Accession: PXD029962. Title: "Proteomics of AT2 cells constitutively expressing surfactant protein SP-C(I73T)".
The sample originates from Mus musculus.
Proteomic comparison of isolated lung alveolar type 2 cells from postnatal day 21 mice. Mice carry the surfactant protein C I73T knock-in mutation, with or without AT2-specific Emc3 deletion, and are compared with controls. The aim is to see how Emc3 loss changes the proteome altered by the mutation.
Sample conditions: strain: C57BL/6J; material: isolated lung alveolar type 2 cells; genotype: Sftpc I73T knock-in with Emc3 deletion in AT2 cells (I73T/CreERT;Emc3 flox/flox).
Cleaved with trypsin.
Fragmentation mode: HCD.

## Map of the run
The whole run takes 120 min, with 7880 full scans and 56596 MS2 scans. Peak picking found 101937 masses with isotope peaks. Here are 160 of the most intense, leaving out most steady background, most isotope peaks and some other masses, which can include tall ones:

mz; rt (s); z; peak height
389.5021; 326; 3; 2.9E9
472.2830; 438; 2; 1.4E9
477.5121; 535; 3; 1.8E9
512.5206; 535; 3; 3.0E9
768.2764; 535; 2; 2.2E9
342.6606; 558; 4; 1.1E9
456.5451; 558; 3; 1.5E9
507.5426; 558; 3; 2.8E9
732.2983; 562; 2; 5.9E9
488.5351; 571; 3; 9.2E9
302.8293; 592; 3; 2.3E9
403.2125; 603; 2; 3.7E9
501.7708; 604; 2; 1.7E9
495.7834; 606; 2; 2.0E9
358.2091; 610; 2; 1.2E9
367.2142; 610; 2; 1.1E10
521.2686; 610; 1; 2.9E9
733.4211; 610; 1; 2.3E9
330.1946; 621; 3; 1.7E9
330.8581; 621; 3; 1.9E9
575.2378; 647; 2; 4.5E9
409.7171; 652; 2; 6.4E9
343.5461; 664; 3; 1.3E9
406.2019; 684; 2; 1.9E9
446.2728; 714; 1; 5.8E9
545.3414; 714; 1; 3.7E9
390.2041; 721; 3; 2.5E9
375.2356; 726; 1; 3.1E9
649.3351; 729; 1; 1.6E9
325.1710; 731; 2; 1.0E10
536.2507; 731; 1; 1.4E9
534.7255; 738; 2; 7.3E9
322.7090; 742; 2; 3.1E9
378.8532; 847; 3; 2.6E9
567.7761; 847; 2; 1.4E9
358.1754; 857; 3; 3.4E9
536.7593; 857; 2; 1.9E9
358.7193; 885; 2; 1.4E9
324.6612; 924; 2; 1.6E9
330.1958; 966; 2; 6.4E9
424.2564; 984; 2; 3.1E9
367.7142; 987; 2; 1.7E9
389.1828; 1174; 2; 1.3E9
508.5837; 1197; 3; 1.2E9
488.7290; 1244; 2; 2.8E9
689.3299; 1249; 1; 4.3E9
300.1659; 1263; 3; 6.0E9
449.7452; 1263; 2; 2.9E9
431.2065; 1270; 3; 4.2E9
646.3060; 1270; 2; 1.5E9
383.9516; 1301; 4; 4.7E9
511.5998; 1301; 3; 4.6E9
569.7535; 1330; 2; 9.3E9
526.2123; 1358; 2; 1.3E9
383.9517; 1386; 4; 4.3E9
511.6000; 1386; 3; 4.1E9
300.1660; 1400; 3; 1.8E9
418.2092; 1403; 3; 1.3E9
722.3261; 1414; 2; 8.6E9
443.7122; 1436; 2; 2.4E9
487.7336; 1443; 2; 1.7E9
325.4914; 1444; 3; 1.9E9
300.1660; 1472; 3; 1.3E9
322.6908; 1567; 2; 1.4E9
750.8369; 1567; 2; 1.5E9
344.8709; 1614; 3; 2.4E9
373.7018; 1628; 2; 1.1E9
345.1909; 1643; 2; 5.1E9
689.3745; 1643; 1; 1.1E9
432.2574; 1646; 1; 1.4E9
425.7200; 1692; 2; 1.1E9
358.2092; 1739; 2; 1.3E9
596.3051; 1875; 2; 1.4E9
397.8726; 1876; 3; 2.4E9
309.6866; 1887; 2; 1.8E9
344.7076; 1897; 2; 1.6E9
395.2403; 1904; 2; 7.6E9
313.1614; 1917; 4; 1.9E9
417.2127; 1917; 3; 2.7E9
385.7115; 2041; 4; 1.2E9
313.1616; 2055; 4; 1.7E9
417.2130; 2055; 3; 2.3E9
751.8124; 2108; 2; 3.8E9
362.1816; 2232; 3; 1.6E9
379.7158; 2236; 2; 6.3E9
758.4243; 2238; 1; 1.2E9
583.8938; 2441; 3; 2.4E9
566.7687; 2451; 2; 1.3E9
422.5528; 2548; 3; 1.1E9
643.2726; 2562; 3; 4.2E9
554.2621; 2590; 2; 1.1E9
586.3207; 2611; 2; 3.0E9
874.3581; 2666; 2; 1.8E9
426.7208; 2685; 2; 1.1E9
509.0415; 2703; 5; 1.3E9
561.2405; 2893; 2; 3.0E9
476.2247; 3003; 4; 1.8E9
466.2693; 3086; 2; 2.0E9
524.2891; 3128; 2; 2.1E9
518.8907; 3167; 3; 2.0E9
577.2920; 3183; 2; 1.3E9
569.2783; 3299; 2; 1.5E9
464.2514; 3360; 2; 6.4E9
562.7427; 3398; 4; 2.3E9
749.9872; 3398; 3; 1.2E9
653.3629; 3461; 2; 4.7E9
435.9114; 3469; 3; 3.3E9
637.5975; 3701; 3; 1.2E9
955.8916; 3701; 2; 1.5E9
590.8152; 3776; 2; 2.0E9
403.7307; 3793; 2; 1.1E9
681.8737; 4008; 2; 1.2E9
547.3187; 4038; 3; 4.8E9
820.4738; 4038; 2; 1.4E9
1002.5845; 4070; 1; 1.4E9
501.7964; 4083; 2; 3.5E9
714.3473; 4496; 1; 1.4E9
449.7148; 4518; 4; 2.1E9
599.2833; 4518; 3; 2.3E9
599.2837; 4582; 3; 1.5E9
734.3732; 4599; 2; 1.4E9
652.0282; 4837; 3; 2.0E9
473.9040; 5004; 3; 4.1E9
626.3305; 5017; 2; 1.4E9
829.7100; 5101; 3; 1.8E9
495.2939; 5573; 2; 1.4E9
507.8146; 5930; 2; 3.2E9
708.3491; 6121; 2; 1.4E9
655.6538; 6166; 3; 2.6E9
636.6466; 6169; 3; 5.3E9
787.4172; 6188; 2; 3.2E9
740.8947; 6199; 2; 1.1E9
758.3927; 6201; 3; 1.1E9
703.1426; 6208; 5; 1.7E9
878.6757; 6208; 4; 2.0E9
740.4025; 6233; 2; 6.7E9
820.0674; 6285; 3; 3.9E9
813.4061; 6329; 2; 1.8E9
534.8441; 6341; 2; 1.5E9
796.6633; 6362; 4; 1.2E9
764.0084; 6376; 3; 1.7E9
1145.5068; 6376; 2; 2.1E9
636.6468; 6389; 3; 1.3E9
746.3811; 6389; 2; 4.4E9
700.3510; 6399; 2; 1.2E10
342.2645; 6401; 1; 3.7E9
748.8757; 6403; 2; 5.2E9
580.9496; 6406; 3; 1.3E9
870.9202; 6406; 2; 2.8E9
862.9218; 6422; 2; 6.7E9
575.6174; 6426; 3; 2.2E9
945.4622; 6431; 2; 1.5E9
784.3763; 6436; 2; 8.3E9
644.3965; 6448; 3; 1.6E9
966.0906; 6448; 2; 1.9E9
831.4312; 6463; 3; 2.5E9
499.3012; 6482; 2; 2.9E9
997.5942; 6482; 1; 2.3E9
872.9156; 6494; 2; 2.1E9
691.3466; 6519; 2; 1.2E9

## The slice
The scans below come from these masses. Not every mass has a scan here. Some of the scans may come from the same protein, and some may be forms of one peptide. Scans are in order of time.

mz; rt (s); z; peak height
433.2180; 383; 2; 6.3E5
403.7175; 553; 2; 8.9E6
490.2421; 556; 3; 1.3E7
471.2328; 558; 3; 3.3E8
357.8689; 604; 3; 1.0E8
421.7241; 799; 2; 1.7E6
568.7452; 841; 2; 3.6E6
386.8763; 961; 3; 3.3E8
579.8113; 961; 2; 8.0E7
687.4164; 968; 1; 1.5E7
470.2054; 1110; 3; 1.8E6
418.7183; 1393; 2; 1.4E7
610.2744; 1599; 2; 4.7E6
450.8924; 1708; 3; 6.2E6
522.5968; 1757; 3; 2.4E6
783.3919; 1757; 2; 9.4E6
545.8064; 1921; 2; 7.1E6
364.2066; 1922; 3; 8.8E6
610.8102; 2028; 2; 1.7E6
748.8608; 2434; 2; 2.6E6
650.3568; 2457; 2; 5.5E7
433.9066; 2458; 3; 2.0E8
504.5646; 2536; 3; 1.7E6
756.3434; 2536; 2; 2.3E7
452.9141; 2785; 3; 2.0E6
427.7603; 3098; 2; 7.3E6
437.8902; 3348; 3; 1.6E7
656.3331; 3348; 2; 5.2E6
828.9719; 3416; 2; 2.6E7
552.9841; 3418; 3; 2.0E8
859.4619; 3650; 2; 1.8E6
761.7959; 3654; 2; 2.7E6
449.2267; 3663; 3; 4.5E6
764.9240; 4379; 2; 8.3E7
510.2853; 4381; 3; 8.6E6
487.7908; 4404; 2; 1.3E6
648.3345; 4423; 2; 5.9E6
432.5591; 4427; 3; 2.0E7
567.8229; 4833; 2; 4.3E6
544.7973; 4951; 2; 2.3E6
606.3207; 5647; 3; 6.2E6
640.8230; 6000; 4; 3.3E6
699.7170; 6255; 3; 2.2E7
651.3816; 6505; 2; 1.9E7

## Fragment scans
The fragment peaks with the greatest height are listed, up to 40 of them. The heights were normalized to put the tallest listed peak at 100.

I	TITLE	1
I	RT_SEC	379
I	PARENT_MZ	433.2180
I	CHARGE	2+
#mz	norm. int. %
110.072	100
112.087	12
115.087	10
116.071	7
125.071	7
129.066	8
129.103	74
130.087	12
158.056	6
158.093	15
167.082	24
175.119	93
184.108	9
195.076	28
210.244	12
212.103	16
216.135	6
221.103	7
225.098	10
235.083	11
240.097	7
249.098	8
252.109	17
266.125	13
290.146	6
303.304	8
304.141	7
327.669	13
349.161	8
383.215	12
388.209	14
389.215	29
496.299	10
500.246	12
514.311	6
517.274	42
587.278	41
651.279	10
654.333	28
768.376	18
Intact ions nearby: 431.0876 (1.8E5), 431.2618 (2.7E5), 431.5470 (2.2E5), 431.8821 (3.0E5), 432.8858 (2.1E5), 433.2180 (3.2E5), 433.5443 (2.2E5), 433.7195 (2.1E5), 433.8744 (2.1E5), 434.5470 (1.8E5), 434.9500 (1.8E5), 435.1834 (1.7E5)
Possible identities: {"PNHQVDR": "secure"}
Annotated peaks: {"110.072": "Imm-H", "112.087": "Imm-R-NH3", "158.093": "y_1-NH3+", "175.119": "y_1+", "184.108": "a_2+", "195.076": "b_2-NH3+", "212.103": "b_2+", "252.109": "int. NH", "266.125": "int. HQ", "290.146": "y_2+", "327.669": "y_5++", "349.161": "b_3+", "389.215": "y_3+", "500.246": "y_4-NH3+", "517.274": "y_4+", "654.333": "y_5+", "768.376": "y_6+"}

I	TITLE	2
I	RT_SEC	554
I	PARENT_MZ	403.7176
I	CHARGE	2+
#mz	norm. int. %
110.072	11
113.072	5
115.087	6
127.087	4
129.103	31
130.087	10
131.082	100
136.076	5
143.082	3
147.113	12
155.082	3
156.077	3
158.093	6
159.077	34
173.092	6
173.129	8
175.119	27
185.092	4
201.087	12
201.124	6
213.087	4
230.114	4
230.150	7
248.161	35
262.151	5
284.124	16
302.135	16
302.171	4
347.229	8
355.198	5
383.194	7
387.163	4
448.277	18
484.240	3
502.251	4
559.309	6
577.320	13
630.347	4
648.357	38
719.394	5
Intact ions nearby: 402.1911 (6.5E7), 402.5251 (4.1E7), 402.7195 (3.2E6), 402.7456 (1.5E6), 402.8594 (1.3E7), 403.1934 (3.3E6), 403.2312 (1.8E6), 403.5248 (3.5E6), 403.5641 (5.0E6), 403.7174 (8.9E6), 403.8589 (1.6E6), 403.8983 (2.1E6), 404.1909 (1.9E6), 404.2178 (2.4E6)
Possible identities: {"SAAETVTK": "secure"}
Annotated peaks: {"115.087": "int. AA-CO", "129.103": "y_1-H2O+", "130.087": "y_1-NH3+", "131.082": "a_2+", "143.082": "int. AA", "147.113": "y_1+", "159.077": "b_2+", "173.092": "int. AE-CO", "173.129": "int. TV-CO", "201.087": "int. AE", "201.124": "int. TV", "230.114": "b_3+", "230.150": "y_2-H2O+", "248.161": "y_2+", "284.124": "int. AET-H2O", "302.135": "int. AET", "302.171": "int. TVT", "347.229": "y_3+", "448.277": "y_4+", "559.309": "y_5-H2O+", "577.320": "y_5+", "630.347": "y_6-H2O+", "648.357": "y_6+", "719.394": "y_7+"}

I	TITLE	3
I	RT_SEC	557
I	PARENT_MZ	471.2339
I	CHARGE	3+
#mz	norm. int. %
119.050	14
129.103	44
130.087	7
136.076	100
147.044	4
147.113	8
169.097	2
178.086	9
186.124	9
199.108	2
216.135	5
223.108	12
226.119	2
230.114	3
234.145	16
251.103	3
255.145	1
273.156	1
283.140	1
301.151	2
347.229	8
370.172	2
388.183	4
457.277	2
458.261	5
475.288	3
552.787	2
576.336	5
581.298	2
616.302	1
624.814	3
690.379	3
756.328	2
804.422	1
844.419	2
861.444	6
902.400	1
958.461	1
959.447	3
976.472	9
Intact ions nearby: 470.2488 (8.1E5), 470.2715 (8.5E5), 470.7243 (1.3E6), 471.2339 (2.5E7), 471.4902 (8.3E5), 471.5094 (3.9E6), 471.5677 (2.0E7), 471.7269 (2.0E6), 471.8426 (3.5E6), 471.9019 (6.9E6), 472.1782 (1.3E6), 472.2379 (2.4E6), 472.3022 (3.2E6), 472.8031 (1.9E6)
Possible identities: {"YSGKDGNNTQLSK": "secure"}
Annotated peaks: {"129.103": "y_1-H2O+", "130.087": "y_1-NH3+", "136.076": "Imm-Y", "147.113": "y_1+", "186.124": "int. GK", "216.135": "y_2-H2O+", "223.108": "a_2+", "230.114": "int. TQ", "234.145": "y_2+", "251.103": "b_2+", "255.145": "int. SGK-H2O", "273.156": "int. SGK", "301.151": "int. GKD", "347.229": "y_3+", "388.183": "int. SGKD", "457.277": "y_4-H2O+", "458.261": "y_4-NH3+", "475.288": "y_4+", "552.787": "y_10++", "576.336": "y_5+", "581.298": "y_11++", "616.302": "y_12-NH3++", "624.814": "y_12++", "690.379": "y_6+", "804.422": "y_7+", "844.419": "y_8-NH3+", "861.444": "y_8+", "958.461": "y_9-H2O+", "959.447": "y_9-NH3+", "976.472": "y_9+"}

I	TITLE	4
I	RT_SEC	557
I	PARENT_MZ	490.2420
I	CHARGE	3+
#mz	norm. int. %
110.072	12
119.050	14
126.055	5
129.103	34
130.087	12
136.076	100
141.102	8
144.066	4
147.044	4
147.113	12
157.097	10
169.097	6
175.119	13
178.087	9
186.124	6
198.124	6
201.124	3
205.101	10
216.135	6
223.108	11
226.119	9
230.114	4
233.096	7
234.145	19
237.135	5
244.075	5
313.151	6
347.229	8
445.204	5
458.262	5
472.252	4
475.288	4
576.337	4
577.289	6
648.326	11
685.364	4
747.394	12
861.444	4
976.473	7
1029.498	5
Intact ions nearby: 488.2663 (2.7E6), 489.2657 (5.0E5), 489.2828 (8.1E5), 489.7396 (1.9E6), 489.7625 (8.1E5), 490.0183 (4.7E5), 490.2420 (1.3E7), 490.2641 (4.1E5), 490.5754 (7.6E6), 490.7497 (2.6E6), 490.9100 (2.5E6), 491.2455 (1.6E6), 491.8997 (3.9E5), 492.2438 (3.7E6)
Possible identities: {"YSGK(+57.02)DGNNTQLSK": "uncertain", "(+57.02)-YSGKDGNNTQLSK": "outside chance"}
Annotated peaks (top candidate): {"129.103": "y_1-H2O+", "130.087": "y_1-NH3+", "136.076": "Imm-Y", "147.113": "y_1+", "201.124": "int. LS", "216.135": "y_2-H2O+", "223.108": "a_2+", "230.114": "int. TQ", "234.145": "y_2+", "347.229": "y_3+", "445.204": "int. SGK(+57.02)D", "458.262": "y_4-NH3+", "475.288": "y_4+", "576.337": "y_5+", "861.444": "y_8+", "976.473": "y_9+"}

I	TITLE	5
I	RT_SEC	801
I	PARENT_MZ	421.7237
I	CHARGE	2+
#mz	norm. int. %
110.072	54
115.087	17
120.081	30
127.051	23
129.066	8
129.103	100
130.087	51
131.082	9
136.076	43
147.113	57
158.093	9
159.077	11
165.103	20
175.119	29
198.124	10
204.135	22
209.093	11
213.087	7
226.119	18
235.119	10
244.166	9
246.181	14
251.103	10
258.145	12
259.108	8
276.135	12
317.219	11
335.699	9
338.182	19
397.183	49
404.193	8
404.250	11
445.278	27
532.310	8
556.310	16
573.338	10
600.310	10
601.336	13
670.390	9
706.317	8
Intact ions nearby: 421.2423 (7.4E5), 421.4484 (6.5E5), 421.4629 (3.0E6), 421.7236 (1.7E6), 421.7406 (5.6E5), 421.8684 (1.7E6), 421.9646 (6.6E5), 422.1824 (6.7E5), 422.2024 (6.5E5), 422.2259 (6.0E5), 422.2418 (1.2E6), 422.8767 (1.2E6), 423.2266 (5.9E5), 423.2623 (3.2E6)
Possible identities: {"GDPQGALGK": "secure"}
Annotated peaks: {"129.103": "y_1-H2O+", "130.087": "y_1-NH3+", "147.113": "y_1+", "204.135": "y_2+", "317.219": "y_3+", "335.699": "y_7++", "445.278": "y_5+", "556.310": "y_6-NH3+", "573.338": "y_6+", "670.390": "y_7+"}

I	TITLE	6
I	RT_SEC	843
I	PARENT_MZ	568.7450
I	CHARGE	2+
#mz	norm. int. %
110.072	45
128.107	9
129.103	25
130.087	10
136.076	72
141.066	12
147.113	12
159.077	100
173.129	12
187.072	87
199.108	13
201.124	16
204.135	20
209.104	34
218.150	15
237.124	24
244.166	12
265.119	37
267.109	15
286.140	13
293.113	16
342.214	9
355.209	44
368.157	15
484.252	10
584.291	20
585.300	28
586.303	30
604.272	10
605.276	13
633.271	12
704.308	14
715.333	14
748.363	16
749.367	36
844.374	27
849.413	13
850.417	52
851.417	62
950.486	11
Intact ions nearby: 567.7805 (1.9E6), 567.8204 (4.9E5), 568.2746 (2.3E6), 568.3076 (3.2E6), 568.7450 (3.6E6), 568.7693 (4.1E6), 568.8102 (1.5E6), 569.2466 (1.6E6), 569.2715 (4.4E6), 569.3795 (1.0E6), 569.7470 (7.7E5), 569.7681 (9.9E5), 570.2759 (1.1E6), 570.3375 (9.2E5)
Possible identities: {"YEEMANHSR": "uncertain"}
Annotated peaks: {"110.072": "Imm-H", "136.076": "Imm-Y", "265.119": "a_2+", "293.113": "b_2+", "584.291": "y_5+", "715.333": "y_6+", "844.374": "y_7+"}

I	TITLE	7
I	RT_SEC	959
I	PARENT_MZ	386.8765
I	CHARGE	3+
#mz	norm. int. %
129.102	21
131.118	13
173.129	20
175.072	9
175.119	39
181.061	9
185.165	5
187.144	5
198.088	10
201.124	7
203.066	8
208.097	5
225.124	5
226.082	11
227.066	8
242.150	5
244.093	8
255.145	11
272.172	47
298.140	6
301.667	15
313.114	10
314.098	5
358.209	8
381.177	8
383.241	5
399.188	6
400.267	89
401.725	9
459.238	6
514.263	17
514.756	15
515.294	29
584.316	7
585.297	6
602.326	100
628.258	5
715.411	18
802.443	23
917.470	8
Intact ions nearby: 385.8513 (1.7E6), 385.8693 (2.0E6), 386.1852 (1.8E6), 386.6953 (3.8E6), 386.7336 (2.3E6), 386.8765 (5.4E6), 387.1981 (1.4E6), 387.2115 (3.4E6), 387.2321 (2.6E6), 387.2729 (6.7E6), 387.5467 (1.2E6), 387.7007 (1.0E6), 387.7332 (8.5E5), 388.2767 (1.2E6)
Possible identities: {"IQDSLSDKPR": "secure"}
Annotated peaks: {"173.129": "int. SL-CO", "175.072": "int. DS-CO", "175.119": "y_1+", "201.124": "int. SL", "203.066": "int. DS", "225.124": "b_2-NH3+", "242.150": "b_2+", "244.093": "int. QD", "255.145": "y_2-NH3+", "272.172": "y_2+", "301.667": "y_5++", "358.209": "y_6++", "383.241": "y_3-NH3+", "400.267": "y_3+", "401.725": "y_7++", "459.238": "y_8++", "514.263": "y_9-H2O++", "514.756": "y_9-NH3++", "515.294": "y_4+", "584.316": "y_5-H2O+", "585.297": "y_5-NH3+", "602.326": "y_5+", "715.411": "y_6+", "802.443": "y_7+", "917.470": "y_8+"}

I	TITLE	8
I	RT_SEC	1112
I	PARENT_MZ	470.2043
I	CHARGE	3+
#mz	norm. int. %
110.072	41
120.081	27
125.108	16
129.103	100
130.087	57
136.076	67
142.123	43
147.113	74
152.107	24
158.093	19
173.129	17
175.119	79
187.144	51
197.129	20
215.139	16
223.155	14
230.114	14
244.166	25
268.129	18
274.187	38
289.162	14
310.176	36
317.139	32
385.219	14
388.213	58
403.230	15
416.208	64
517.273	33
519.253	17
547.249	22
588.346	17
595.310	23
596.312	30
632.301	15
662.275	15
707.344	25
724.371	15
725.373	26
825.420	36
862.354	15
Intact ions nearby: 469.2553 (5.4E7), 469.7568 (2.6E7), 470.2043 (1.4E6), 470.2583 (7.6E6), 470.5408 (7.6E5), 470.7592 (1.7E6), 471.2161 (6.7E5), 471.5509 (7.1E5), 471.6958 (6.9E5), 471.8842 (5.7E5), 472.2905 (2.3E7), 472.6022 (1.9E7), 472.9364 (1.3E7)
Possible identities: {"RC(+57.02)VMDDDNEVR": "secure"}
Annotated peaks: {"158.093": "y_1-NH3+", "175.119": "y_1+", "274.187": "y_2+", "317.139": "b_2+", "385.219": "y_3-H2O+", "388.213": "a_3+", "403.230": "y_3+", "416.208": "b_3+", "517.273": "y_4+", "519.253": "a_4+", "547.249": "b_4+", "632.301": "y_5+", "662.275": "b_5+", "862.354": "y_7+"}

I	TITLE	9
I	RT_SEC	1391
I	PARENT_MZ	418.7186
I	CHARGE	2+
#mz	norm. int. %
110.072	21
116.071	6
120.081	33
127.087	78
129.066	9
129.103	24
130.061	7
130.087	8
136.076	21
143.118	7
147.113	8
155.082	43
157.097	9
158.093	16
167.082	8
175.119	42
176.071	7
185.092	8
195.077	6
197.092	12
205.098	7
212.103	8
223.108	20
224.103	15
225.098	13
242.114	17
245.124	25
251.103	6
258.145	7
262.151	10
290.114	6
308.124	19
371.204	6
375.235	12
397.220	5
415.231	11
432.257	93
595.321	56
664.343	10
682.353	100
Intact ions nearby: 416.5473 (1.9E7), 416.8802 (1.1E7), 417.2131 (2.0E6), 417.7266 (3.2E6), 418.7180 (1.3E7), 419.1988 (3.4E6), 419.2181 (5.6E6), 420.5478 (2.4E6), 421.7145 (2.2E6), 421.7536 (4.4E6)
Possible identities: {"GPSYGLSR": "secure"}
Annotated peaks: {"127.087": "a_2+", "136.076": "Imm-Y", "155.082": "b_2+", "157.097": "int. PS-CO", "158.093": "y_1-NH3+", "167.082": "int. PS-H2O", "175.119": "y_1+", "185.092": "int. PS", "223.108": "int. SY-CO", "224.103": "b_3-H2O+", "242.114": "b_3+", "245.124": "y_2-NH3+", "251.103": "int. SY", "258.145": "int. GLS", "262.151": "y_2+", "290.114": "int. SYG-H2O", "308.124": "int. SYG", "375.235": "y_3+", "415.231": "y_4-NH3+", "432.257": "y_4+", "595.321": "y_5+", "664.343": "y_6-H2O+", "682.353": "y_6+"}

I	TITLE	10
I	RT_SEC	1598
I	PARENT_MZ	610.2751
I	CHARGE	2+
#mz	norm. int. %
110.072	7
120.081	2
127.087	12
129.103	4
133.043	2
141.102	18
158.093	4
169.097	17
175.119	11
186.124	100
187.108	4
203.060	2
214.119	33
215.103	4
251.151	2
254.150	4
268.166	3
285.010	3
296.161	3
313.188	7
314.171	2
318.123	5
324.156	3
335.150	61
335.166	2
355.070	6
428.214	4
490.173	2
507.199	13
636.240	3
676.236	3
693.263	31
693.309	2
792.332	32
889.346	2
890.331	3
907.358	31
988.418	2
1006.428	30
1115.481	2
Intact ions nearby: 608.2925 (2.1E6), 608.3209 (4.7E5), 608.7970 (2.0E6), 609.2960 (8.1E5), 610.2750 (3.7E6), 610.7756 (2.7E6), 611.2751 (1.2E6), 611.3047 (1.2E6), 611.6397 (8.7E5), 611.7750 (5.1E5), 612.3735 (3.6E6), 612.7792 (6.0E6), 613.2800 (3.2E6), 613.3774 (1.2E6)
Possible identities: {"NVVDVGEGDC(+57.02)R": "secure"}
Annotated peaks: {"133.043": "Imm-C(cam)", "158.093": "y_1-NH3+", "175.119": "y_1+", "186.124": "a_2+", "187.108": "int. VD-CO", "214.119": "b_2+", "215.103": "int. VD", "296.161": "b_3-NH3+", "313.188": "b_3+", "314.171": "int. VVD", "318.123": "y_2-NH3+", "335.150": "y_2+", "428.214": "b_4+", "490.173": "y_4-NH3+", "507.199": "y_4+", "636.240": "y_5+", "676.236": "y_6-NH3+", "693.263": "y_6+", "792.332": "y_7+", "889.346": "y_8-H2O+", "890.331": "y_8-NH3+", "907.358": "y_8+", "988.418": "y_9-H2O+", "1006.428": "y_9+"}

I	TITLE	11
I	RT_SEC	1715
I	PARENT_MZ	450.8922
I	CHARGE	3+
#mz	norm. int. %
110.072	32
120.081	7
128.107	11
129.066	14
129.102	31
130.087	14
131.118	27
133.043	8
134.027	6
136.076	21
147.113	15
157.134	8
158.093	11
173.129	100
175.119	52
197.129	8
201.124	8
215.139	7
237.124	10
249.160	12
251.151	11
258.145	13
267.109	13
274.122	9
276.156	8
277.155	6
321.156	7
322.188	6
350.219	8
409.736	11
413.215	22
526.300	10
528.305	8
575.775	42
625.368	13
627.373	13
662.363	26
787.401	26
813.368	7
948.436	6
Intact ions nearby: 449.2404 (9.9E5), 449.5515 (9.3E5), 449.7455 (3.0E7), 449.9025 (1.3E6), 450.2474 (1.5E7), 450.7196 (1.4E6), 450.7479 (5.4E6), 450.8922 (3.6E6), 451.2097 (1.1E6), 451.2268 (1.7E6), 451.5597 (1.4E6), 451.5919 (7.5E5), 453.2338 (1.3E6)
Possible identities: {"SIGC(+57.02)DRPINYR": "secure"}
Annotated peaks: {"133.043": "Imm-C(cam)", "136.076": "Imm-Y", "158.093": "y_1-NH3+", "173.129": "a_2+", "175.119": "y_1+", "201.124": "b_2+", "258.145": "b_3+", "321.156": "y_2-NH3+", "409.736": "y_6++", "575.775": "y_9++", "662.363": "y_5+"}

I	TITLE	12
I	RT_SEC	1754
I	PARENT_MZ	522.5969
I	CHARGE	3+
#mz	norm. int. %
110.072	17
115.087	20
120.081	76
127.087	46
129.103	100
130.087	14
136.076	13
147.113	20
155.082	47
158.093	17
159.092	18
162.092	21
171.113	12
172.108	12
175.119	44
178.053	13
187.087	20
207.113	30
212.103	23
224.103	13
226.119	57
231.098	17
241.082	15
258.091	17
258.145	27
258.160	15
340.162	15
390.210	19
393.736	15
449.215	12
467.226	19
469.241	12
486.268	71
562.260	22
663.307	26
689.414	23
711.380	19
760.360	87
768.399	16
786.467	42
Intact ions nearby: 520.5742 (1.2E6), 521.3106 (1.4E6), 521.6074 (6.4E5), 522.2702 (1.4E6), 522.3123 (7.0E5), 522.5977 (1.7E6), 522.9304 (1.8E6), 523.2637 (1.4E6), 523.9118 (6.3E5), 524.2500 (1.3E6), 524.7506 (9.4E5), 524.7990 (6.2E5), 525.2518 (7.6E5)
Possible identities: {"FSPGAPSGPGPQPNQK": "probable"}
Annotated peaks: {"120.081": "Imm-F", "129.103": "y_1-H2O+", "130.087": "y_1-NH3+", "147.113": "y_1+", "207.113": "a_2+", "212.103": "int. GPG", "226.119": "int. PGA", "258.145": "y_2-NH3+", "340.162": "int. QPN", "467.226": "int. PGAPSG", "469.241": "y_4-NH3+", "486.268": "y_4+", "711.380": "y_6+", "768.399": "y_7+"}

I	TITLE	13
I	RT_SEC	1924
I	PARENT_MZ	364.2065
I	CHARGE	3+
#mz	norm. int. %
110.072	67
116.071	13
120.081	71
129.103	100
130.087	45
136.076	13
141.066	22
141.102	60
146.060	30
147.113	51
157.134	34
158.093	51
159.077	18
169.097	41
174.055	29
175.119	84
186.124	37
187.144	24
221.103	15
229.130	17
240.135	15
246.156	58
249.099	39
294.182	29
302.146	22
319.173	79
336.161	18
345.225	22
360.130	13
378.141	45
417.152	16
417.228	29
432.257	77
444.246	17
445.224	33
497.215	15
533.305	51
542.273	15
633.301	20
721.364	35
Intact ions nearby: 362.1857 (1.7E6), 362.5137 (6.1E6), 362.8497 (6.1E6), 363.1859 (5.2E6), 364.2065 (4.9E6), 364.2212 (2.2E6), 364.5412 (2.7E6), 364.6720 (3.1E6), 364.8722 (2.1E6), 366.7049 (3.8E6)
Possible identities: {"KGC(+57.02)VITISGR": "secure"}
Annotated peaks: {"158.093": "y_1-NH3+", "169.097": "b_2-NH3+", "175.119": "y_1+", "186.124": "b_2+", "302.146": "y_3-NH3+", "319.173": "y_3+", "417.228": "a_4+", "432.257": "y_4+", "444.246": "y_8-H2O++", "445.224": "b_4+", "533.305": "y_5+"}

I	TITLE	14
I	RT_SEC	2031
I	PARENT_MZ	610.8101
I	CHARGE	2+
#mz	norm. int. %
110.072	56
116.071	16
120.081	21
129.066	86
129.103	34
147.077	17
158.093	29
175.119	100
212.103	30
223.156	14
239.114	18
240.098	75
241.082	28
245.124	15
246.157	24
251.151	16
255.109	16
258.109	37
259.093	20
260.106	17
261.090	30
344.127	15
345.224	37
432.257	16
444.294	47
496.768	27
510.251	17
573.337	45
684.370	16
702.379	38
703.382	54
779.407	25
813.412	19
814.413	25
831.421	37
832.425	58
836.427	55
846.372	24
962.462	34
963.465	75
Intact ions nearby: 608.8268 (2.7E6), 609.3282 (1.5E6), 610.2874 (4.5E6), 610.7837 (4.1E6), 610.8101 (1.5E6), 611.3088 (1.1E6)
Possible identities: {"(+43.01)-ANRGPSYGLSR": "probable"}
Annotated peaks: {"158.093": "y_1-NH3+", "175.119": "y_1+", "245.124": "y_2-NH3+", "432.257": "y_4+", "496.768": "y_9++", "779.407": "y_7+", "836.427": "y_8+"}

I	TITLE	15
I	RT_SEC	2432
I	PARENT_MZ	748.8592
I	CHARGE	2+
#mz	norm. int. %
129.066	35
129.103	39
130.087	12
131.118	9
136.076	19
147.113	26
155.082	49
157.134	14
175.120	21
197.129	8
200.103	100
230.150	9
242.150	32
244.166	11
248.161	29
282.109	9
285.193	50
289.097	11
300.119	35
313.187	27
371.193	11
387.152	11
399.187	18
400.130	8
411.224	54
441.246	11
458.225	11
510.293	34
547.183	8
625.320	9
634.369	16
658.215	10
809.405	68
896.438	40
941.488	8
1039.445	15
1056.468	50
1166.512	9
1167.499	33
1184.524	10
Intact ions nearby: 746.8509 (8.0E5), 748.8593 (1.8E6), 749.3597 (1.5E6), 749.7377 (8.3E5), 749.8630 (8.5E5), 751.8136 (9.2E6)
Possible identities: {"AGALQC(+57.02)SPSDVYTK": "secure"}
Annotated peaks: {"129.066": "b_2+", "129.103": "y_1-H2O+", "130.087": "y_1-NH3+", "136.076": "Imm-Y", "147.113": "y_1+", "200.103": "b_3+", "230.150": "y_2-H2O+", "242.150": "int. LQ", "248.161": "y_2+", "282.109": "int. PSD-H2O", "285.193": "a_4+", "289.097": "int. QC(+57.02)", "300.119": "int. PSD", "313.187": "b_4+", "387.152": "int. SPSD", "399.187": "int. PSDV", "411.224": "y_3+", "441.246": "b_5+", "510.293": "y_4+", "625.320": "y_5+", "809.405": "y_7+", "896.438": "y_8+", "1039.445": "y_9-NH3+", "1056.468": "y_9+", "1166.512": "y_10-H2O+", "1167.499": "y_10-NH3+", "1184.524": "y_10+"}

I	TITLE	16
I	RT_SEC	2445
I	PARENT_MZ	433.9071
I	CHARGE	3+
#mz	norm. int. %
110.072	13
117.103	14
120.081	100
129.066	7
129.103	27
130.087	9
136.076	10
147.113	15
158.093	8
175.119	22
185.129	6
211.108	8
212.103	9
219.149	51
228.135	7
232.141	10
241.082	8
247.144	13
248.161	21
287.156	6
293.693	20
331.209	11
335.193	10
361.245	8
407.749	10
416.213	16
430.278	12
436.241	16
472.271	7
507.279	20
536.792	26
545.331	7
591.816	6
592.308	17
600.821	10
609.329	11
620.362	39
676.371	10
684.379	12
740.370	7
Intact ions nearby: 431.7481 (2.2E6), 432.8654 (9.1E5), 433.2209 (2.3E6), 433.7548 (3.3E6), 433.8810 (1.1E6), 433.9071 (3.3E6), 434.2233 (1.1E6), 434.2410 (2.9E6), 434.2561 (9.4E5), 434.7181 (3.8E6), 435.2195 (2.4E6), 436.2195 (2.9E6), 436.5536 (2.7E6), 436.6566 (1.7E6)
Possible identities: {"VQEEIDRVVGR": "secure"}
Annotated peaks: {"158.093": "y_1-NH3+", "175.119": "y_1+", "211.108": "b_2-NH3+", "228.135": "b_2+", "232.141": "y_2+", "293.693": "y_5++", "331.209": "y_3+", "407.749": "y_7++", "430.278": "y_4+", "472.271": "y_8++", "536.792": "y_9++", "591.816": "y_10-H2O++", "592.308": "y_10-NH3++", "600.821": "y_10++", "684.379": "y_6-NH3+"}

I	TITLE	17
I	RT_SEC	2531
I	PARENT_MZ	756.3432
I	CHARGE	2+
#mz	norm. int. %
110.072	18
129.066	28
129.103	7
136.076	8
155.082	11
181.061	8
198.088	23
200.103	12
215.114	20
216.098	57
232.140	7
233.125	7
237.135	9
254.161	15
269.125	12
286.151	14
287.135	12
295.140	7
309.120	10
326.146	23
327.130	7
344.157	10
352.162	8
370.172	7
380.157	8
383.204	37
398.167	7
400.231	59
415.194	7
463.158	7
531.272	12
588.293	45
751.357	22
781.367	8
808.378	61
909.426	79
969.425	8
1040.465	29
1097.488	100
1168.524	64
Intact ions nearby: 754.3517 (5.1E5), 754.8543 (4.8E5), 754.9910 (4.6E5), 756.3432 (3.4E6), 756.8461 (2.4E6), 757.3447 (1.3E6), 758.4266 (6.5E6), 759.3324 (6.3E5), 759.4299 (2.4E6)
Possible identities: {"GASQAGMTGYGMPRQ": "secure"}
Annotated peaks: {"129.066": "b_2+", "136.076": "Imm-Y", "198.088": "b_3-H2O+", "200.103": "int. QA", "216.098": "b_3+", "254.161": "int. PR", "269.125": "int. ASQ-H2O", "286.151": "y_2-NH3+", "287.135": "int. ASQ", "326.146": "b_4-H2O+", "327.130": "b_4-NH3+", "344.157": "b_4+", "383.204": "y_3-NH3+", "398.167": "b_5-NH3+", "400.231": "y_3+", "415.194": "b_5+", "531.272": "y_4+", "588.293": "y_5+", "751.357": "y_6+", "808.378": "y_7+", "909.426": "y_8+", "1040.465": "y_9+", "1097.488": "y_10+", "1168.524": "y_11+"}

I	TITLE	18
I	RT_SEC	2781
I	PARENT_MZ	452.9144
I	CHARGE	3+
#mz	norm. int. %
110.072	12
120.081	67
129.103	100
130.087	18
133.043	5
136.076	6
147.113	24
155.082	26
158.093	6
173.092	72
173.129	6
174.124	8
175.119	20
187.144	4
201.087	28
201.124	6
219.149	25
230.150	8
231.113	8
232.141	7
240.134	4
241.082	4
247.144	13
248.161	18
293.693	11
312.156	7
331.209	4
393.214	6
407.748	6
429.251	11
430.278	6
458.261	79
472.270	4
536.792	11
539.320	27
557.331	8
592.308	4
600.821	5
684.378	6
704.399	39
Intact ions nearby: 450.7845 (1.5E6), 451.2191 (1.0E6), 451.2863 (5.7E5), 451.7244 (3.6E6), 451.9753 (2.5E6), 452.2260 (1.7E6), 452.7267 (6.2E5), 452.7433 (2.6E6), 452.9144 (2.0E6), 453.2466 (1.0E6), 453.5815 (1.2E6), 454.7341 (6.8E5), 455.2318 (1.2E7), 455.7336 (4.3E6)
Relative to scan 16, this peptide measures about 57.02 Da heavier. The peaks in common include scan 16's y_2+, y_3+, y_4+, y_5++, y_7++, y_8++, y_9++ and y_10++.
Possible identities: {"(+57.02)-VQEEIDRVVGR": "probable"}
Annotated peaks: {"129.103": "a_1+", "158.093": "y_1-NH3+", "175.119": "y_1+", "232.141": "y_2+", "293.693": "y_5++", "331.209": "y_3+", "407.748": "y_7++", "430.278": "y_4+", "472.270": "y_8++", "536.792": "y_9++", "592.308": "y_10-NH3++", "600.821": "y_10++", "684.378": "y_6-NH3+"}

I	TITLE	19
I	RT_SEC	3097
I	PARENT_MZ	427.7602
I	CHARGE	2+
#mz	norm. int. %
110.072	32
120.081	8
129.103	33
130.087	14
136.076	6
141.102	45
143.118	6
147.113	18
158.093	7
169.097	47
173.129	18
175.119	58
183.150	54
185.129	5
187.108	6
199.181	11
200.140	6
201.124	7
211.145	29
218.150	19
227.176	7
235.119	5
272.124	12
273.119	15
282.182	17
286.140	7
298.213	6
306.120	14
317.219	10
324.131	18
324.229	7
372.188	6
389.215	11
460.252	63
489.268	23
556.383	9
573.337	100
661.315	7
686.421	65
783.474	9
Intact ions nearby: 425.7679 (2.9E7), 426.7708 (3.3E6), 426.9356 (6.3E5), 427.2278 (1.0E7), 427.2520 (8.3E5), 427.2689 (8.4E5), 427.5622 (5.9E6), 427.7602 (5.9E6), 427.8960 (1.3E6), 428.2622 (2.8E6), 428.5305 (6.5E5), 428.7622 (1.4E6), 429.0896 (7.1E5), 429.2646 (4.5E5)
Possible identities: {"APLLAVDR": "secure"}
Annotated peaks: {"141.102": "a_2+", "158.093": "y_1-NH3+", "169.097": "b_2+", "175.119": "y_1+", "183.150": "int. PL-CO", "185.129": "int. LA", "199.181": "int. LL-CO", "211.145": "int. PL", "227.176": "int. LL", "273.119": "y_2-NH3+", "282.182": "b_3+", "286.140": "int. AVD", "298.213": "int. LLA", "324.229": "int. PLL", "372.188": "y_3-NH3+", "389.215": "y_3+", "460.252": "y_4+", "573.337": "y_5+", "686.421": "y_6+", "783.474": "y_7+"}

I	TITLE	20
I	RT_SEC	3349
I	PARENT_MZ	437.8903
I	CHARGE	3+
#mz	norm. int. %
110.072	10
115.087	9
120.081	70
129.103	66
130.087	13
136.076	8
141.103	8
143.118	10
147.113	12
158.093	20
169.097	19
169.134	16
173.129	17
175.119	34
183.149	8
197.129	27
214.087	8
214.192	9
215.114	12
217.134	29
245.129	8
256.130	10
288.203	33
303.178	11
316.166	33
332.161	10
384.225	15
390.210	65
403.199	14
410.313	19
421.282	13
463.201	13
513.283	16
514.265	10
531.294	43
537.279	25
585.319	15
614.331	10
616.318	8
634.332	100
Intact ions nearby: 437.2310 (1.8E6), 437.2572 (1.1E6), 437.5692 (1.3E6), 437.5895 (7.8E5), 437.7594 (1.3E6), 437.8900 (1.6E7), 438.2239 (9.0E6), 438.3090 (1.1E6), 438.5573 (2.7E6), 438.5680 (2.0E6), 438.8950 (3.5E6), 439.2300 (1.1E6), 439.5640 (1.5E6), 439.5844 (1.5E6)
Possible identities: {"KSPAFM(+15.99)PFSAGR": "secure"}
Annotated peaks: {"120.081": "Imm-F", "141.103": "int. PA-CO", "158.093": "y_1-NH3+", "169.097": "int. PA", "175.119": "y_1+", "215.114": "y_2-NH3+", "217.134": "int. PF-CO", "245.129": "int. PF", "256.130": "int. SPA", "303.178": "y_3+", "316.166": "int. PAF", "332.161": "int. PFS", "384.225": "b_4+", "390.210": "y_4+", "403.199": "int. SPAF", "463.201": "int. PAFM(+15.99)", "513.283": "b_5-H2O+", "514.265": "b_5-NH3+", "531.294": "b_5+", "537.279": "y_5+", "614.331": "b_6-CH4SO+", "616.318": "y_6-H2O+", "634.332": "y_6+"}

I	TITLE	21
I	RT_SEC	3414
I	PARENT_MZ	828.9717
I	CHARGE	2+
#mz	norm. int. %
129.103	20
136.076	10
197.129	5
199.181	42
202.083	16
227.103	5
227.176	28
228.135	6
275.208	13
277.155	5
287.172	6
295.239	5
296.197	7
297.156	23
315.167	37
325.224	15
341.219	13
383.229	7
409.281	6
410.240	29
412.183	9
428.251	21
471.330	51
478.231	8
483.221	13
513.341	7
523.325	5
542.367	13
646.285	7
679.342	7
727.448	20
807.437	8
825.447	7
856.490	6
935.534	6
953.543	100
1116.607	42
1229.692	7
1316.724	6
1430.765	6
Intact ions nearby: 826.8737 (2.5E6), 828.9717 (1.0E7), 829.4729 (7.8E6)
Possible identities: {"LINSLYPEGQAPVKK": "secure"}
Annotated peaks: {"129.103": "y_1-H2O+", "136.076": "Imm-Y", "197.129": "int. PV", "199.181": "a_2+", "202.083": "int. NS", "227.103": "int. PE", "227.176": "b_2+", "228.135": "int. IN", "275.208": "y_2+", "277.155": "int. LY", "297.156": "int. QAP", "315.167": "int. INS", "325.224": "int. PVK", "341.219": "b_3+", "410.240": "b_4-H2O+", "412.183": "int. PEGQ", "428.251": "b_4+", "471.330": "y_4+", "478.231": "int. NSLY", "483.221": "int. PEGQA", "523.325": "b_5-H2O+", "542.367": "y_5+", "727.448": "y_7+", "856.490": "y_8+", "935.534": "y_9-H2O+", "953.543": "y_9+", "1116.607": "y_10+", "1229.692": "y_11+", "1316.724": "y_12+", "1430.765": "y_13+"}

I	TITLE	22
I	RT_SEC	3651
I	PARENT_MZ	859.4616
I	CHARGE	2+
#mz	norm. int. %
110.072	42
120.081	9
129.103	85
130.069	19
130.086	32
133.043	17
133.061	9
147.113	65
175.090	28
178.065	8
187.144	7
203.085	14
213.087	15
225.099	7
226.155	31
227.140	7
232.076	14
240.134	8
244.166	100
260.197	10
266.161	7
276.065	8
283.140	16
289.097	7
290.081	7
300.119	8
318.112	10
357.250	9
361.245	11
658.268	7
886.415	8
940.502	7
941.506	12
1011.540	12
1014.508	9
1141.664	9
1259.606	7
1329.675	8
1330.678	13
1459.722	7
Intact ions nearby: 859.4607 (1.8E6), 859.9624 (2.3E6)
Possible identities: {"AC(+57.02)GVSRPVIAC(+57.02)SVTIK": "probable"}
Annotated peaks: {"129.103": "y_1-H2O+", "130.086": "y_1-NH3+", "133.043": "Imm-C(cam)", "147.113": "y_1+", "232.076": "b_2+", "260.197": "y_2+", "289.097": "b_3+", "361.245": "y_3+", "940.502": "b_9+", "1011.540": "b_10+"}

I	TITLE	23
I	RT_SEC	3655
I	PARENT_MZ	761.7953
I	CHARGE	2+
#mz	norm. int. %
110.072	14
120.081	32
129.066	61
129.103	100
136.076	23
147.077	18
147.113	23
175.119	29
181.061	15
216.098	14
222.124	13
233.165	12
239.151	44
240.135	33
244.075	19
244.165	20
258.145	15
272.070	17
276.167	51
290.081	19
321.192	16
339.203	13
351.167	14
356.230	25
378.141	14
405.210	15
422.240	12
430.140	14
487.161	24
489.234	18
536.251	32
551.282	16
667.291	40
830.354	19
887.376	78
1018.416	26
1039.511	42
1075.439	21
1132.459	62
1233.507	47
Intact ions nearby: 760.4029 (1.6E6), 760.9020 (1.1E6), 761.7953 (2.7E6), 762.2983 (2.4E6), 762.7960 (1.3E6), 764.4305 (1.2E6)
Possible identities: {"EC(+57.02)TGGMGYMMETR": "secure"}
Annotated peaks: {"136.076": "Imm-Y", "175.119": "y_1+", "216.098": "int. TGG", "272.070": "b_2-H2O+", "276.167": "y_2+", "290.081": "b_2+", "405.210": "y_3+", "430.140": "b_4-H2O+", "487.161": "b_5-H2O+", "536.251": "y_4+", "667.291": "y_5+", "830.354": "y_6+", "887.376": "y_7+", "1018.416": "y_8+", "1075.439": "y_9+", "1132.459": "y_10+", "1233.507": "y_11+"}

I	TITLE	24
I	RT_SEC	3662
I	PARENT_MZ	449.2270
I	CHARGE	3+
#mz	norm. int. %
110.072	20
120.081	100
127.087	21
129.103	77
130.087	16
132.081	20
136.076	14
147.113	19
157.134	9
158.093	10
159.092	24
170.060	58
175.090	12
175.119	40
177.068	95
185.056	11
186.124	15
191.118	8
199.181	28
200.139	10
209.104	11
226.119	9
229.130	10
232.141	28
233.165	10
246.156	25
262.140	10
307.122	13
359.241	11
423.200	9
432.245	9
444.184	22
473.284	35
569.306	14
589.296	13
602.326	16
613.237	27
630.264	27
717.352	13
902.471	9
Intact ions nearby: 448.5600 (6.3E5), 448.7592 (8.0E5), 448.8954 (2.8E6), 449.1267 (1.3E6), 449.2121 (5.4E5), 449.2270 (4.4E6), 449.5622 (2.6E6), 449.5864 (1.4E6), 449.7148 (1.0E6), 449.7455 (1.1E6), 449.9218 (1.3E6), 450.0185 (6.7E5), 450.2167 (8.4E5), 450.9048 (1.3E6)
Possible identities: {"WGRDDIENIAR isolated at M+1": "probable"}
Annotated peaks: {"158.093": "y_1-NH3+", "159.092": "Imm-W", "175.119": "y_1+", "229.130": "y_2-NH3+", "246.156": "y_2+", "307.122": "b_5-NH3++", "359.241": "y_3+", "444.184": "int. GRDD", "473.284": "y_4+", "602.326": "y_5+", "613.237": "b_5-NH3+", "630.264": "b_5+"}

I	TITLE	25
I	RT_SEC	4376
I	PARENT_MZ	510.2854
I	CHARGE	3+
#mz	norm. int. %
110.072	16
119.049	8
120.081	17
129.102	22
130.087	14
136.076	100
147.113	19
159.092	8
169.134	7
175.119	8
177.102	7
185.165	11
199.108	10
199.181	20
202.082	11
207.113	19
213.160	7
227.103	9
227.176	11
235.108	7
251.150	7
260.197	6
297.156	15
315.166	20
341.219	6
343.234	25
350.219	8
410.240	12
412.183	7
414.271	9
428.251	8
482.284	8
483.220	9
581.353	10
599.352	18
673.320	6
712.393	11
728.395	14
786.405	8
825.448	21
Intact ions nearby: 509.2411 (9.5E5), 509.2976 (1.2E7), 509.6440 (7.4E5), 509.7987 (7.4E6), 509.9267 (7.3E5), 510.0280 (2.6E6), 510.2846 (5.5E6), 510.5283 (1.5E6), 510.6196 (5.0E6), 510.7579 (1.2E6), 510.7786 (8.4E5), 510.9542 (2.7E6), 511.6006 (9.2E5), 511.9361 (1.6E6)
Against scan 21, the neutral mass is about 128.09 Da lighter. Shared peaks include scan 21's b_2+, b_3+ and b_4+. Moved by the same mass: that scan's y_2+ to 147.113 (y_1+ here), y_4+ to 343.234 (y_3+ here), y_5+ to 414.271 (y_4+ here), y_7+ to 599.352 (y_6+ here), y_8+ to 728.395 (y_7+ here).
Possible identities: {"LINSLYPEGQAPVK": "secure"}
Annotated peaks: {"129.102": "y_1-H2O+", "130.087": "y_1-NH3+", "136.076": "Imm-Y", "147.113": "y_1+", "199.108": "int. PE-CO", "199.181": "a_2+", "202.082": "int. NS", "227.103": "int. PE", "227.176": "b_2+", "297.156": "int. QAP", "315.166": "int. INS", "341.219": "b_3+", "343.234": "y_3+", "410.240": "b_4-H2O+", "412.183": "int. PEGQ", "414.271": "y_4+", "428.251": "b_4+", "483.220": "int. PEGQA", "599.352": "y_6+", "728.395": "y_7+", "825.448": "y_8+"}

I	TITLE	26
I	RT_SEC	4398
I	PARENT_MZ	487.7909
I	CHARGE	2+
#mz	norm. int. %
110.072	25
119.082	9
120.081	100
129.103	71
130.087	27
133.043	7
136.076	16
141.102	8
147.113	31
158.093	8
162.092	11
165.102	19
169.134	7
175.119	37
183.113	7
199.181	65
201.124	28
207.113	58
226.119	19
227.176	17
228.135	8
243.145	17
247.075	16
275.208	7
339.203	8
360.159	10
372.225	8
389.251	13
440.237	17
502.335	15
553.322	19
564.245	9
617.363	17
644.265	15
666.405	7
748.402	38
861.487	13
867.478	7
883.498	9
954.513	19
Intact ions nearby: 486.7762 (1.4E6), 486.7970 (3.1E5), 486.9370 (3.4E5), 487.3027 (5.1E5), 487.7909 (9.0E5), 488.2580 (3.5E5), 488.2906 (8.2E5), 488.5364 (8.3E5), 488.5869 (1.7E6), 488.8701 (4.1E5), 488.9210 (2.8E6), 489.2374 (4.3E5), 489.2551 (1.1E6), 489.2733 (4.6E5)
Possible identities: {"LLMDLNKK": "secure"}
Annotated peaks: {"129.103": "y_1-H2O+", "130.087": "y_1-NH3+", "147.113": "y_1+", "199.181": "a_2+", "227.176": "b_2+", "275.208": "y_2+", "360.159": "int. LMD", "372.225": "y_3-NH3+", "389.251": "y_3+", "502.335": "y_4+", "617.363": "y_5+", "748.402": "y_6+", "861.487": "y_7+"}

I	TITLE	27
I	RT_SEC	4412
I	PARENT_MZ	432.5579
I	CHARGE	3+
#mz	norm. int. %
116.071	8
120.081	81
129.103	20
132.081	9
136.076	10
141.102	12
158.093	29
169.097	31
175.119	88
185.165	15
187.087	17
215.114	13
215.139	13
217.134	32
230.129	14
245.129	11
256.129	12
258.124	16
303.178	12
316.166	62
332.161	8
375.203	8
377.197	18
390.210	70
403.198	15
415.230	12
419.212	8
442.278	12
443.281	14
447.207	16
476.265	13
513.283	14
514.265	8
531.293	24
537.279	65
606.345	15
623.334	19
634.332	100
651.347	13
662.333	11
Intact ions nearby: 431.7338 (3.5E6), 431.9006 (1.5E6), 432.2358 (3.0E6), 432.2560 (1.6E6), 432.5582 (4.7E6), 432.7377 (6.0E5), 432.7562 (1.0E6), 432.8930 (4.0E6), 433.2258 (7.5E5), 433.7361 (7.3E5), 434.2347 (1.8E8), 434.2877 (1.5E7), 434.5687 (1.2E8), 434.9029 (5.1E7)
Relative to scan 20, this peptide measures about 16.00 Da lighter. The peaks in common include scan 20's b_5+, y_1+, y_3+, y_4+, y_5+ and y_6+.
Possible identities: {"KSPAFMPFSAGR": "secure"}
Annotated peaks: {"120.081": "Imm-F", "141.102": "int. PA-CO", "158.093": "y_1-NH3+", "169.097": "int. PA", "175.119": "y_1+", "215.114": "y_2-NH3+", "217.134": "int. PF-CO", "245.129": "int. PF", "256.129": "int. SPA", "303.178": "y_3+", "316.166": "int. PAF", "332.161": "int. PFS", "390.210": "y_4+", "403.198": "int. SPAF", "447.207": "int. PAFM", "513.283": "b_5-H2O+", "514.265": "b_5-NH3+", "531.293": "b_5+", "537.279": "y_5+", "634.332": "y_6+", "662.333": "b_6+"}

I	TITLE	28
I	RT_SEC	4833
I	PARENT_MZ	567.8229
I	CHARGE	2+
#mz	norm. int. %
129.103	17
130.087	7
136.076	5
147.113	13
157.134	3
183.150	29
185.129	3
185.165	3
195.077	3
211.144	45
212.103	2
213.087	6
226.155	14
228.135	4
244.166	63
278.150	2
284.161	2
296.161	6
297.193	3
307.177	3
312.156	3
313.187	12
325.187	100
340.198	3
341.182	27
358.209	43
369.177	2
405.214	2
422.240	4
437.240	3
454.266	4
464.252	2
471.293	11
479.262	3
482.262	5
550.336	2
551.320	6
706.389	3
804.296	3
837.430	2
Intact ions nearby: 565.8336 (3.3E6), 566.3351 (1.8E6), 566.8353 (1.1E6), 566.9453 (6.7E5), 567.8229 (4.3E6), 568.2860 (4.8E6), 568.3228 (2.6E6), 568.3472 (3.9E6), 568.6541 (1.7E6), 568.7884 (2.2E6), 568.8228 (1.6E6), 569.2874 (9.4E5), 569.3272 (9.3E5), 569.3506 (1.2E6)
Possible identities: {"LAIMVQGQFK": "probable"}
Annotated peaks: {"129.103": "y_1-H2O+", "130.087": "y_1-NH3+", "147.113": "y_1+", "157.134": "a_2+", "185.129": "b_2+", "405.214": "y_3-NH3+", "422.240": "y_3+", "479.262": "y_4+", "706.389": "y_6+", "837.430": "y_7+"}

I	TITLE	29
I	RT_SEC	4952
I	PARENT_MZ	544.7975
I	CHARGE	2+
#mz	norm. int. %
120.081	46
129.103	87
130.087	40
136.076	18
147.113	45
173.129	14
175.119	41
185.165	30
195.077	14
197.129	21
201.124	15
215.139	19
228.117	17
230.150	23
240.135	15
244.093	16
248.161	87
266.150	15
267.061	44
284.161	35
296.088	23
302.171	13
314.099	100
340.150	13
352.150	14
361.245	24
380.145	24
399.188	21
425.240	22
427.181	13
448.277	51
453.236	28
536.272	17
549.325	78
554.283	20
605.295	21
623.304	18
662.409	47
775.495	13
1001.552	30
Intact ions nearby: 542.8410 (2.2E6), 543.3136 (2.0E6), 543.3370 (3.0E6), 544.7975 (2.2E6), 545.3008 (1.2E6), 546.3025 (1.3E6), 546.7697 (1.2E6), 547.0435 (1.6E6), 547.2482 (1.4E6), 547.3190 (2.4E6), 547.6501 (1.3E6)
Possible identities: {"SQ(-17.03)DLLTSLTK": "favoured"}
Annotated peaks: {"129.103": "y_1-H2O+", "130.087": "y_1-NH3+", "147.113": "y_1+", "173.129": "int. SL-CO", "197.129": "int. LT-H2O", "201.124": "int. SL", "215.139": "int. LT", "230.150": "y_2-H2O+", "248.161": "y_2+", "284.161": "int. LTS-H2O", "296.088": "b_3-H2O+", "302.171": "int. LTS", "314.099": "b_3+", "340.150": "int. Q(-17.03)DL", "361.245": "y_3+", "399.188": "a_4+", "427.181": "b_4+", "448.277": "y_4+", "453.236": "int. Q(-17.03)DLL", "549.325": "y_5+", "623.304": "b_6-H2O+", "662.409": "y_6+", "775.495": "y_7+", "1001.552": "y_9+"}

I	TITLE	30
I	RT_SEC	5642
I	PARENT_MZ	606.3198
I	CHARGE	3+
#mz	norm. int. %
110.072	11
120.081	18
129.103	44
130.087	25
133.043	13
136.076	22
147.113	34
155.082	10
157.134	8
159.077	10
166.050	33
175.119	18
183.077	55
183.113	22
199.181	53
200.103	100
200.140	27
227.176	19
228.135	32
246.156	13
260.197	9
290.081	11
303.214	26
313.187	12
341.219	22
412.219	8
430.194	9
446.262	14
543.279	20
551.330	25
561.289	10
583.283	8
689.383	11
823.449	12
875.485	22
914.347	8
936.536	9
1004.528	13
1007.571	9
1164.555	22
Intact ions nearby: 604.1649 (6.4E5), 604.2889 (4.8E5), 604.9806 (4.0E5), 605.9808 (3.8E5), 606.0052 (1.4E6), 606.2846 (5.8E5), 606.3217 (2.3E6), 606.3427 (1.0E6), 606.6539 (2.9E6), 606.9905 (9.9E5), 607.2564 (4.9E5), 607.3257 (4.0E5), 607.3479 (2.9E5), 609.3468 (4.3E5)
Possible identities: {"AQLLNLC(+57.02)ESVKDDALK": "secure"}
Annotated peaks: {"129.103": "y_1-H2O+", "130.087": "y_1-NH3+", "133.043": "Imm-C(cam)", "147.113": "y_1+", "183.077": "b_2-NH3+", "199.181": "int. LL-CO", "200.103": "b_2+", "200.140": "int. LN-CO", "227.176": "int. LL", "228.135": "int. LN", "260.197": "y_2+", "290.081": "int. C(+57.02)E", "313.187": "b_3+", "341.219": "int. LLN", "430.194": "int. KDDA", "446.262": "y_4+", "543.279": "y_5-H2O+", "561.289": "y_5+", "689.383": "y_6+", "875.485": "y_8+", "1004.528": "y_9+", "1164.555": "y_10+"}

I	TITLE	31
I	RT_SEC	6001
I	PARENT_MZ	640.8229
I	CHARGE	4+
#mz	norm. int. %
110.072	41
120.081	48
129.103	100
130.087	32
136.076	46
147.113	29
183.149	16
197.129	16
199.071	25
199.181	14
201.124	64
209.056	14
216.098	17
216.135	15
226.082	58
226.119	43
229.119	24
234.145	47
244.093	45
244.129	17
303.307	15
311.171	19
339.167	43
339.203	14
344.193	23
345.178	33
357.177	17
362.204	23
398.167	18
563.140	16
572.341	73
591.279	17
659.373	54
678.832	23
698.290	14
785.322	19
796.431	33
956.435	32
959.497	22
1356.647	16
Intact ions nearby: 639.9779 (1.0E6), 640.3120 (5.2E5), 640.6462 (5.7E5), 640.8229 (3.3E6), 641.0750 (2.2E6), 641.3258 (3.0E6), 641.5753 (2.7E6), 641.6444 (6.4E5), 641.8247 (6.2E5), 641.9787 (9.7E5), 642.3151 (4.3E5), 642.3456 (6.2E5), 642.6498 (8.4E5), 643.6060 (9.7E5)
Possible identities: {"ENLLDKFGSVTPDGQYHSPIQSK": "probable"}
Annotated peaks: {"110.072": "Imm-H", "120.081": "Imm-F", "129.103": "y_1-H2O+", "130.087": "y_1-NH3+", "136.076": "Imm-Y", "147.113": "y_1+", "201.124": "int. VT", "216.098": "a_2+", "216.135": "y_2-H2O+", "226.082": "b_2-H2O+", "229.119": "int. LD", "234.145": "y_2+", "244.093": "b_2+", "244.129": "int. DK", "339.167": "b_3-H2O+", "339.203": "int. PIQ", "344.193": "y_3-H2O+", "345.178": "y_3-NH3+", "357.177": "b_3+", "362.204": "y_3+", "398.167": "int. PDGQ", "572.341": "y_5+", "659.373": "y_6+", "678.832": "y_12++", "698.290": "int. PDGQYH", "796.431": "y_7+", "959.497": "y_8+", "1356.647": "y_12+"}

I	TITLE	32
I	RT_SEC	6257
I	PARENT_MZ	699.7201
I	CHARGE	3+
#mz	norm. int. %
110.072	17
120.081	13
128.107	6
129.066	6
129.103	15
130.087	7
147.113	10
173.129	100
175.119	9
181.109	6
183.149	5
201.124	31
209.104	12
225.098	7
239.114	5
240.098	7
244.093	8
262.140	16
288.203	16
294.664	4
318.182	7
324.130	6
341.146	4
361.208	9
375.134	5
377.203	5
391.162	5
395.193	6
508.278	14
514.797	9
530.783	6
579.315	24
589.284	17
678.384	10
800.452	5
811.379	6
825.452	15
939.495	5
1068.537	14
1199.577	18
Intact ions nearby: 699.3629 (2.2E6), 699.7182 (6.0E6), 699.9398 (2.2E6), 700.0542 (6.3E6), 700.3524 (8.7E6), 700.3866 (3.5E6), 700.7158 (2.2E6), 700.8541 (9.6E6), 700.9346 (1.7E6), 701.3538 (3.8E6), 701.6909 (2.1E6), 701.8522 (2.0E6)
Possible identities: {"QQLETLQLDGGRLEVELR": "uncertain"}
Annotated peaks: {"175.119": "y_1+", "239.114": "b_2-H2O+", "240.098": "b_2-NH3+", "288.203": "y_2+", "514.797": "y_9++"}
Probably mixed in: TVMENFVAFVDK [z=2] - y_1+ 147.113, b_2+ 201.124, y_2+ 262.140, y_3+ 361.208, y_4+ 508.278, y_5+ 579.315, y_6+ 678.384, y_7+ 825.452, y_8+ 939.495, y_9+ 1068.537, y_10+ 1199.577

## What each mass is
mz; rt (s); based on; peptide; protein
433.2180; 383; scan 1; PNHQVDR; Eps8
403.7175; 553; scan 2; SAAETVTK; Hspe1
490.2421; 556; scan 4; YSGK(+57.02)DGNNTQLSK (only a guess); S100a11, if the peptide is right
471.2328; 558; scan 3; YSGKDGNNTQLSK; S100a11
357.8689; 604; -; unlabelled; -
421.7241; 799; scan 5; GDPQGALGK; Eppk1
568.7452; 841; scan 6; YEEMANHSR (uncertain); Krt7 (or a close relative), if the peptide is right
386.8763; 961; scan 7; IQDSLSDKPR; Pon3
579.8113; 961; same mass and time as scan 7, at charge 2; IQDSLSDKPR; Pon3
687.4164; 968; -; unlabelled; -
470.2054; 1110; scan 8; RC(+57.02)VMDDDNEVR; Copg1
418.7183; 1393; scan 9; GPSYGLSR; Tagln2 (or a close relative)
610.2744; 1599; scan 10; NVVDVGEGDC(+57.02)R; Tns1
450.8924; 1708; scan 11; SIGC(+57.02)DRPINYR; Ptgr3
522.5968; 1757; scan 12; FSPGAPSGPGPQPNQK; Zyx
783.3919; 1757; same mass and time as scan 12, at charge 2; FSPGAPSGPGPQPNQK; Zyx
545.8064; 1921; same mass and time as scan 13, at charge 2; KGC(+57.02)VITISGR; Acot7
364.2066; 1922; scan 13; KGC(+57.02)VITISGR; Acot7
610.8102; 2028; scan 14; (+43.01)-ANRGPSYGLSR; Tagln2 (or a close relative)
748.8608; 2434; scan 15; AGALQC(+57.02)SPSDVYTK; Tln1
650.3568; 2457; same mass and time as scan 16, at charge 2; VQEEIDRVVGR; Cyp2f2 (or a close relative)
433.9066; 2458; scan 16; VQEEIDRVVGR; Cyp2f2 (or a close relative)
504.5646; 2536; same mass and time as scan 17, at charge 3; GASQAGMTGYGMPRQ; Tagln2 (or a close relative)
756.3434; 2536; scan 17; GASQAGMTGYGMPRQ; Tagln2 (or a close relative)
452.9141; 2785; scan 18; (+57.02)-VQEEIDRVVGR; Cyp2f2 (or a close relative)
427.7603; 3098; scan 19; APLLAVDR; Abca3
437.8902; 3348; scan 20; KSPAFM(+15.99)PFSAGR; Cyp2f2
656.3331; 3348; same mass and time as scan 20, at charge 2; KSPAFM(+15.99)PFSAGR; Cyp2f2
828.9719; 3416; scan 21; LINSLYPEGQAPVKK; Tagln2
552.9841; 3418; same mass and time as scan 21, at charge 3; LINSLYPEGQAPVKK; Tagln2
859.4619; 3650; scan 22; AC(+57.02)GVSRPVIAC(+57.02)SVTIK; Snu13
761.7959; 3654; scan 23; EC(+57.02)TGGMGYMMETR; Acoxl
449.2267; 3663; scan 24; WGRDDIENIAR isolated at M+1; Smarca5
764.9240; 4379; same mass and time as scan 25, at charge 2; LINSLYPEGQAPVK; Tagln2
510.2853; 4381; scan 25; LINSLYPEGQAPVK; Tagln2
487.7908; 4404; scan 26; LLMDLNKK; Pon1
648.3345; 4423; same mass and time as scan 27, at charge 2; KSPAFMPFSAGR; Cyp2f2
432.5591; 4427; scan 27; KSPAFMPFSAGR; Cyp2f2
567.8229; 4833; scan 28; LAIMVQGQFK; Abca3 (or a close relative)
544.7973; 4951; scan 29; SQ(-17.03)DLLTSLTK (uncertain); Cyp2f2, if the peptide is right
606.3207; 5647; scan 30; AQLLNLC(+57.02)ESVKDDALK; Acoxl
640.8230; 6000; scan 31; ENLLDKFGSVTPDGQYHSPIQSK; Acoxl
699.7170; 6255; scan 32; QQLETLQLDGGRLEVELR (uncertain); Krt7 (or a close relative), if the peptide is right
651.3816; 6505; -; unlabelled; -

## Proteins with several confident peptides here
- Scans 9, 14, 17, 21 and 25: 5 peptides of Transgelin-2 (Tagln2, Q9WVA4). These scans cover residues 2-12, 65-79 and 183-197 of its 199 residues. 3 of the peptides could also come from a close relative.
- Scans 16, 18, 20 and 27: 2 peptides of Cytochrome P450 2F2 (Cyp2f2, P33267). These scans cover residues 324-334 and 422-433 of its 491 residues. 1 of the peptides could also come from a close relative. Scan 29 may belong here too.
- Scans 19 and 28: 2 peptides of Phospholipid-transporting ATPase ABCA3 (Abca3, Q8R420). These scans cover residues 1394-1401 and 1584-1593 of its 1704 residues. 1 of the peptides could also come from a close relative.
- Scans 23, 30 and 31: 3 peptides of Acyl-coenzyme A oxidase-like protein (Acoxl, Q9DBS4). These scans cover residues 228-250, 374-386 and 569-584 of its 632 residues.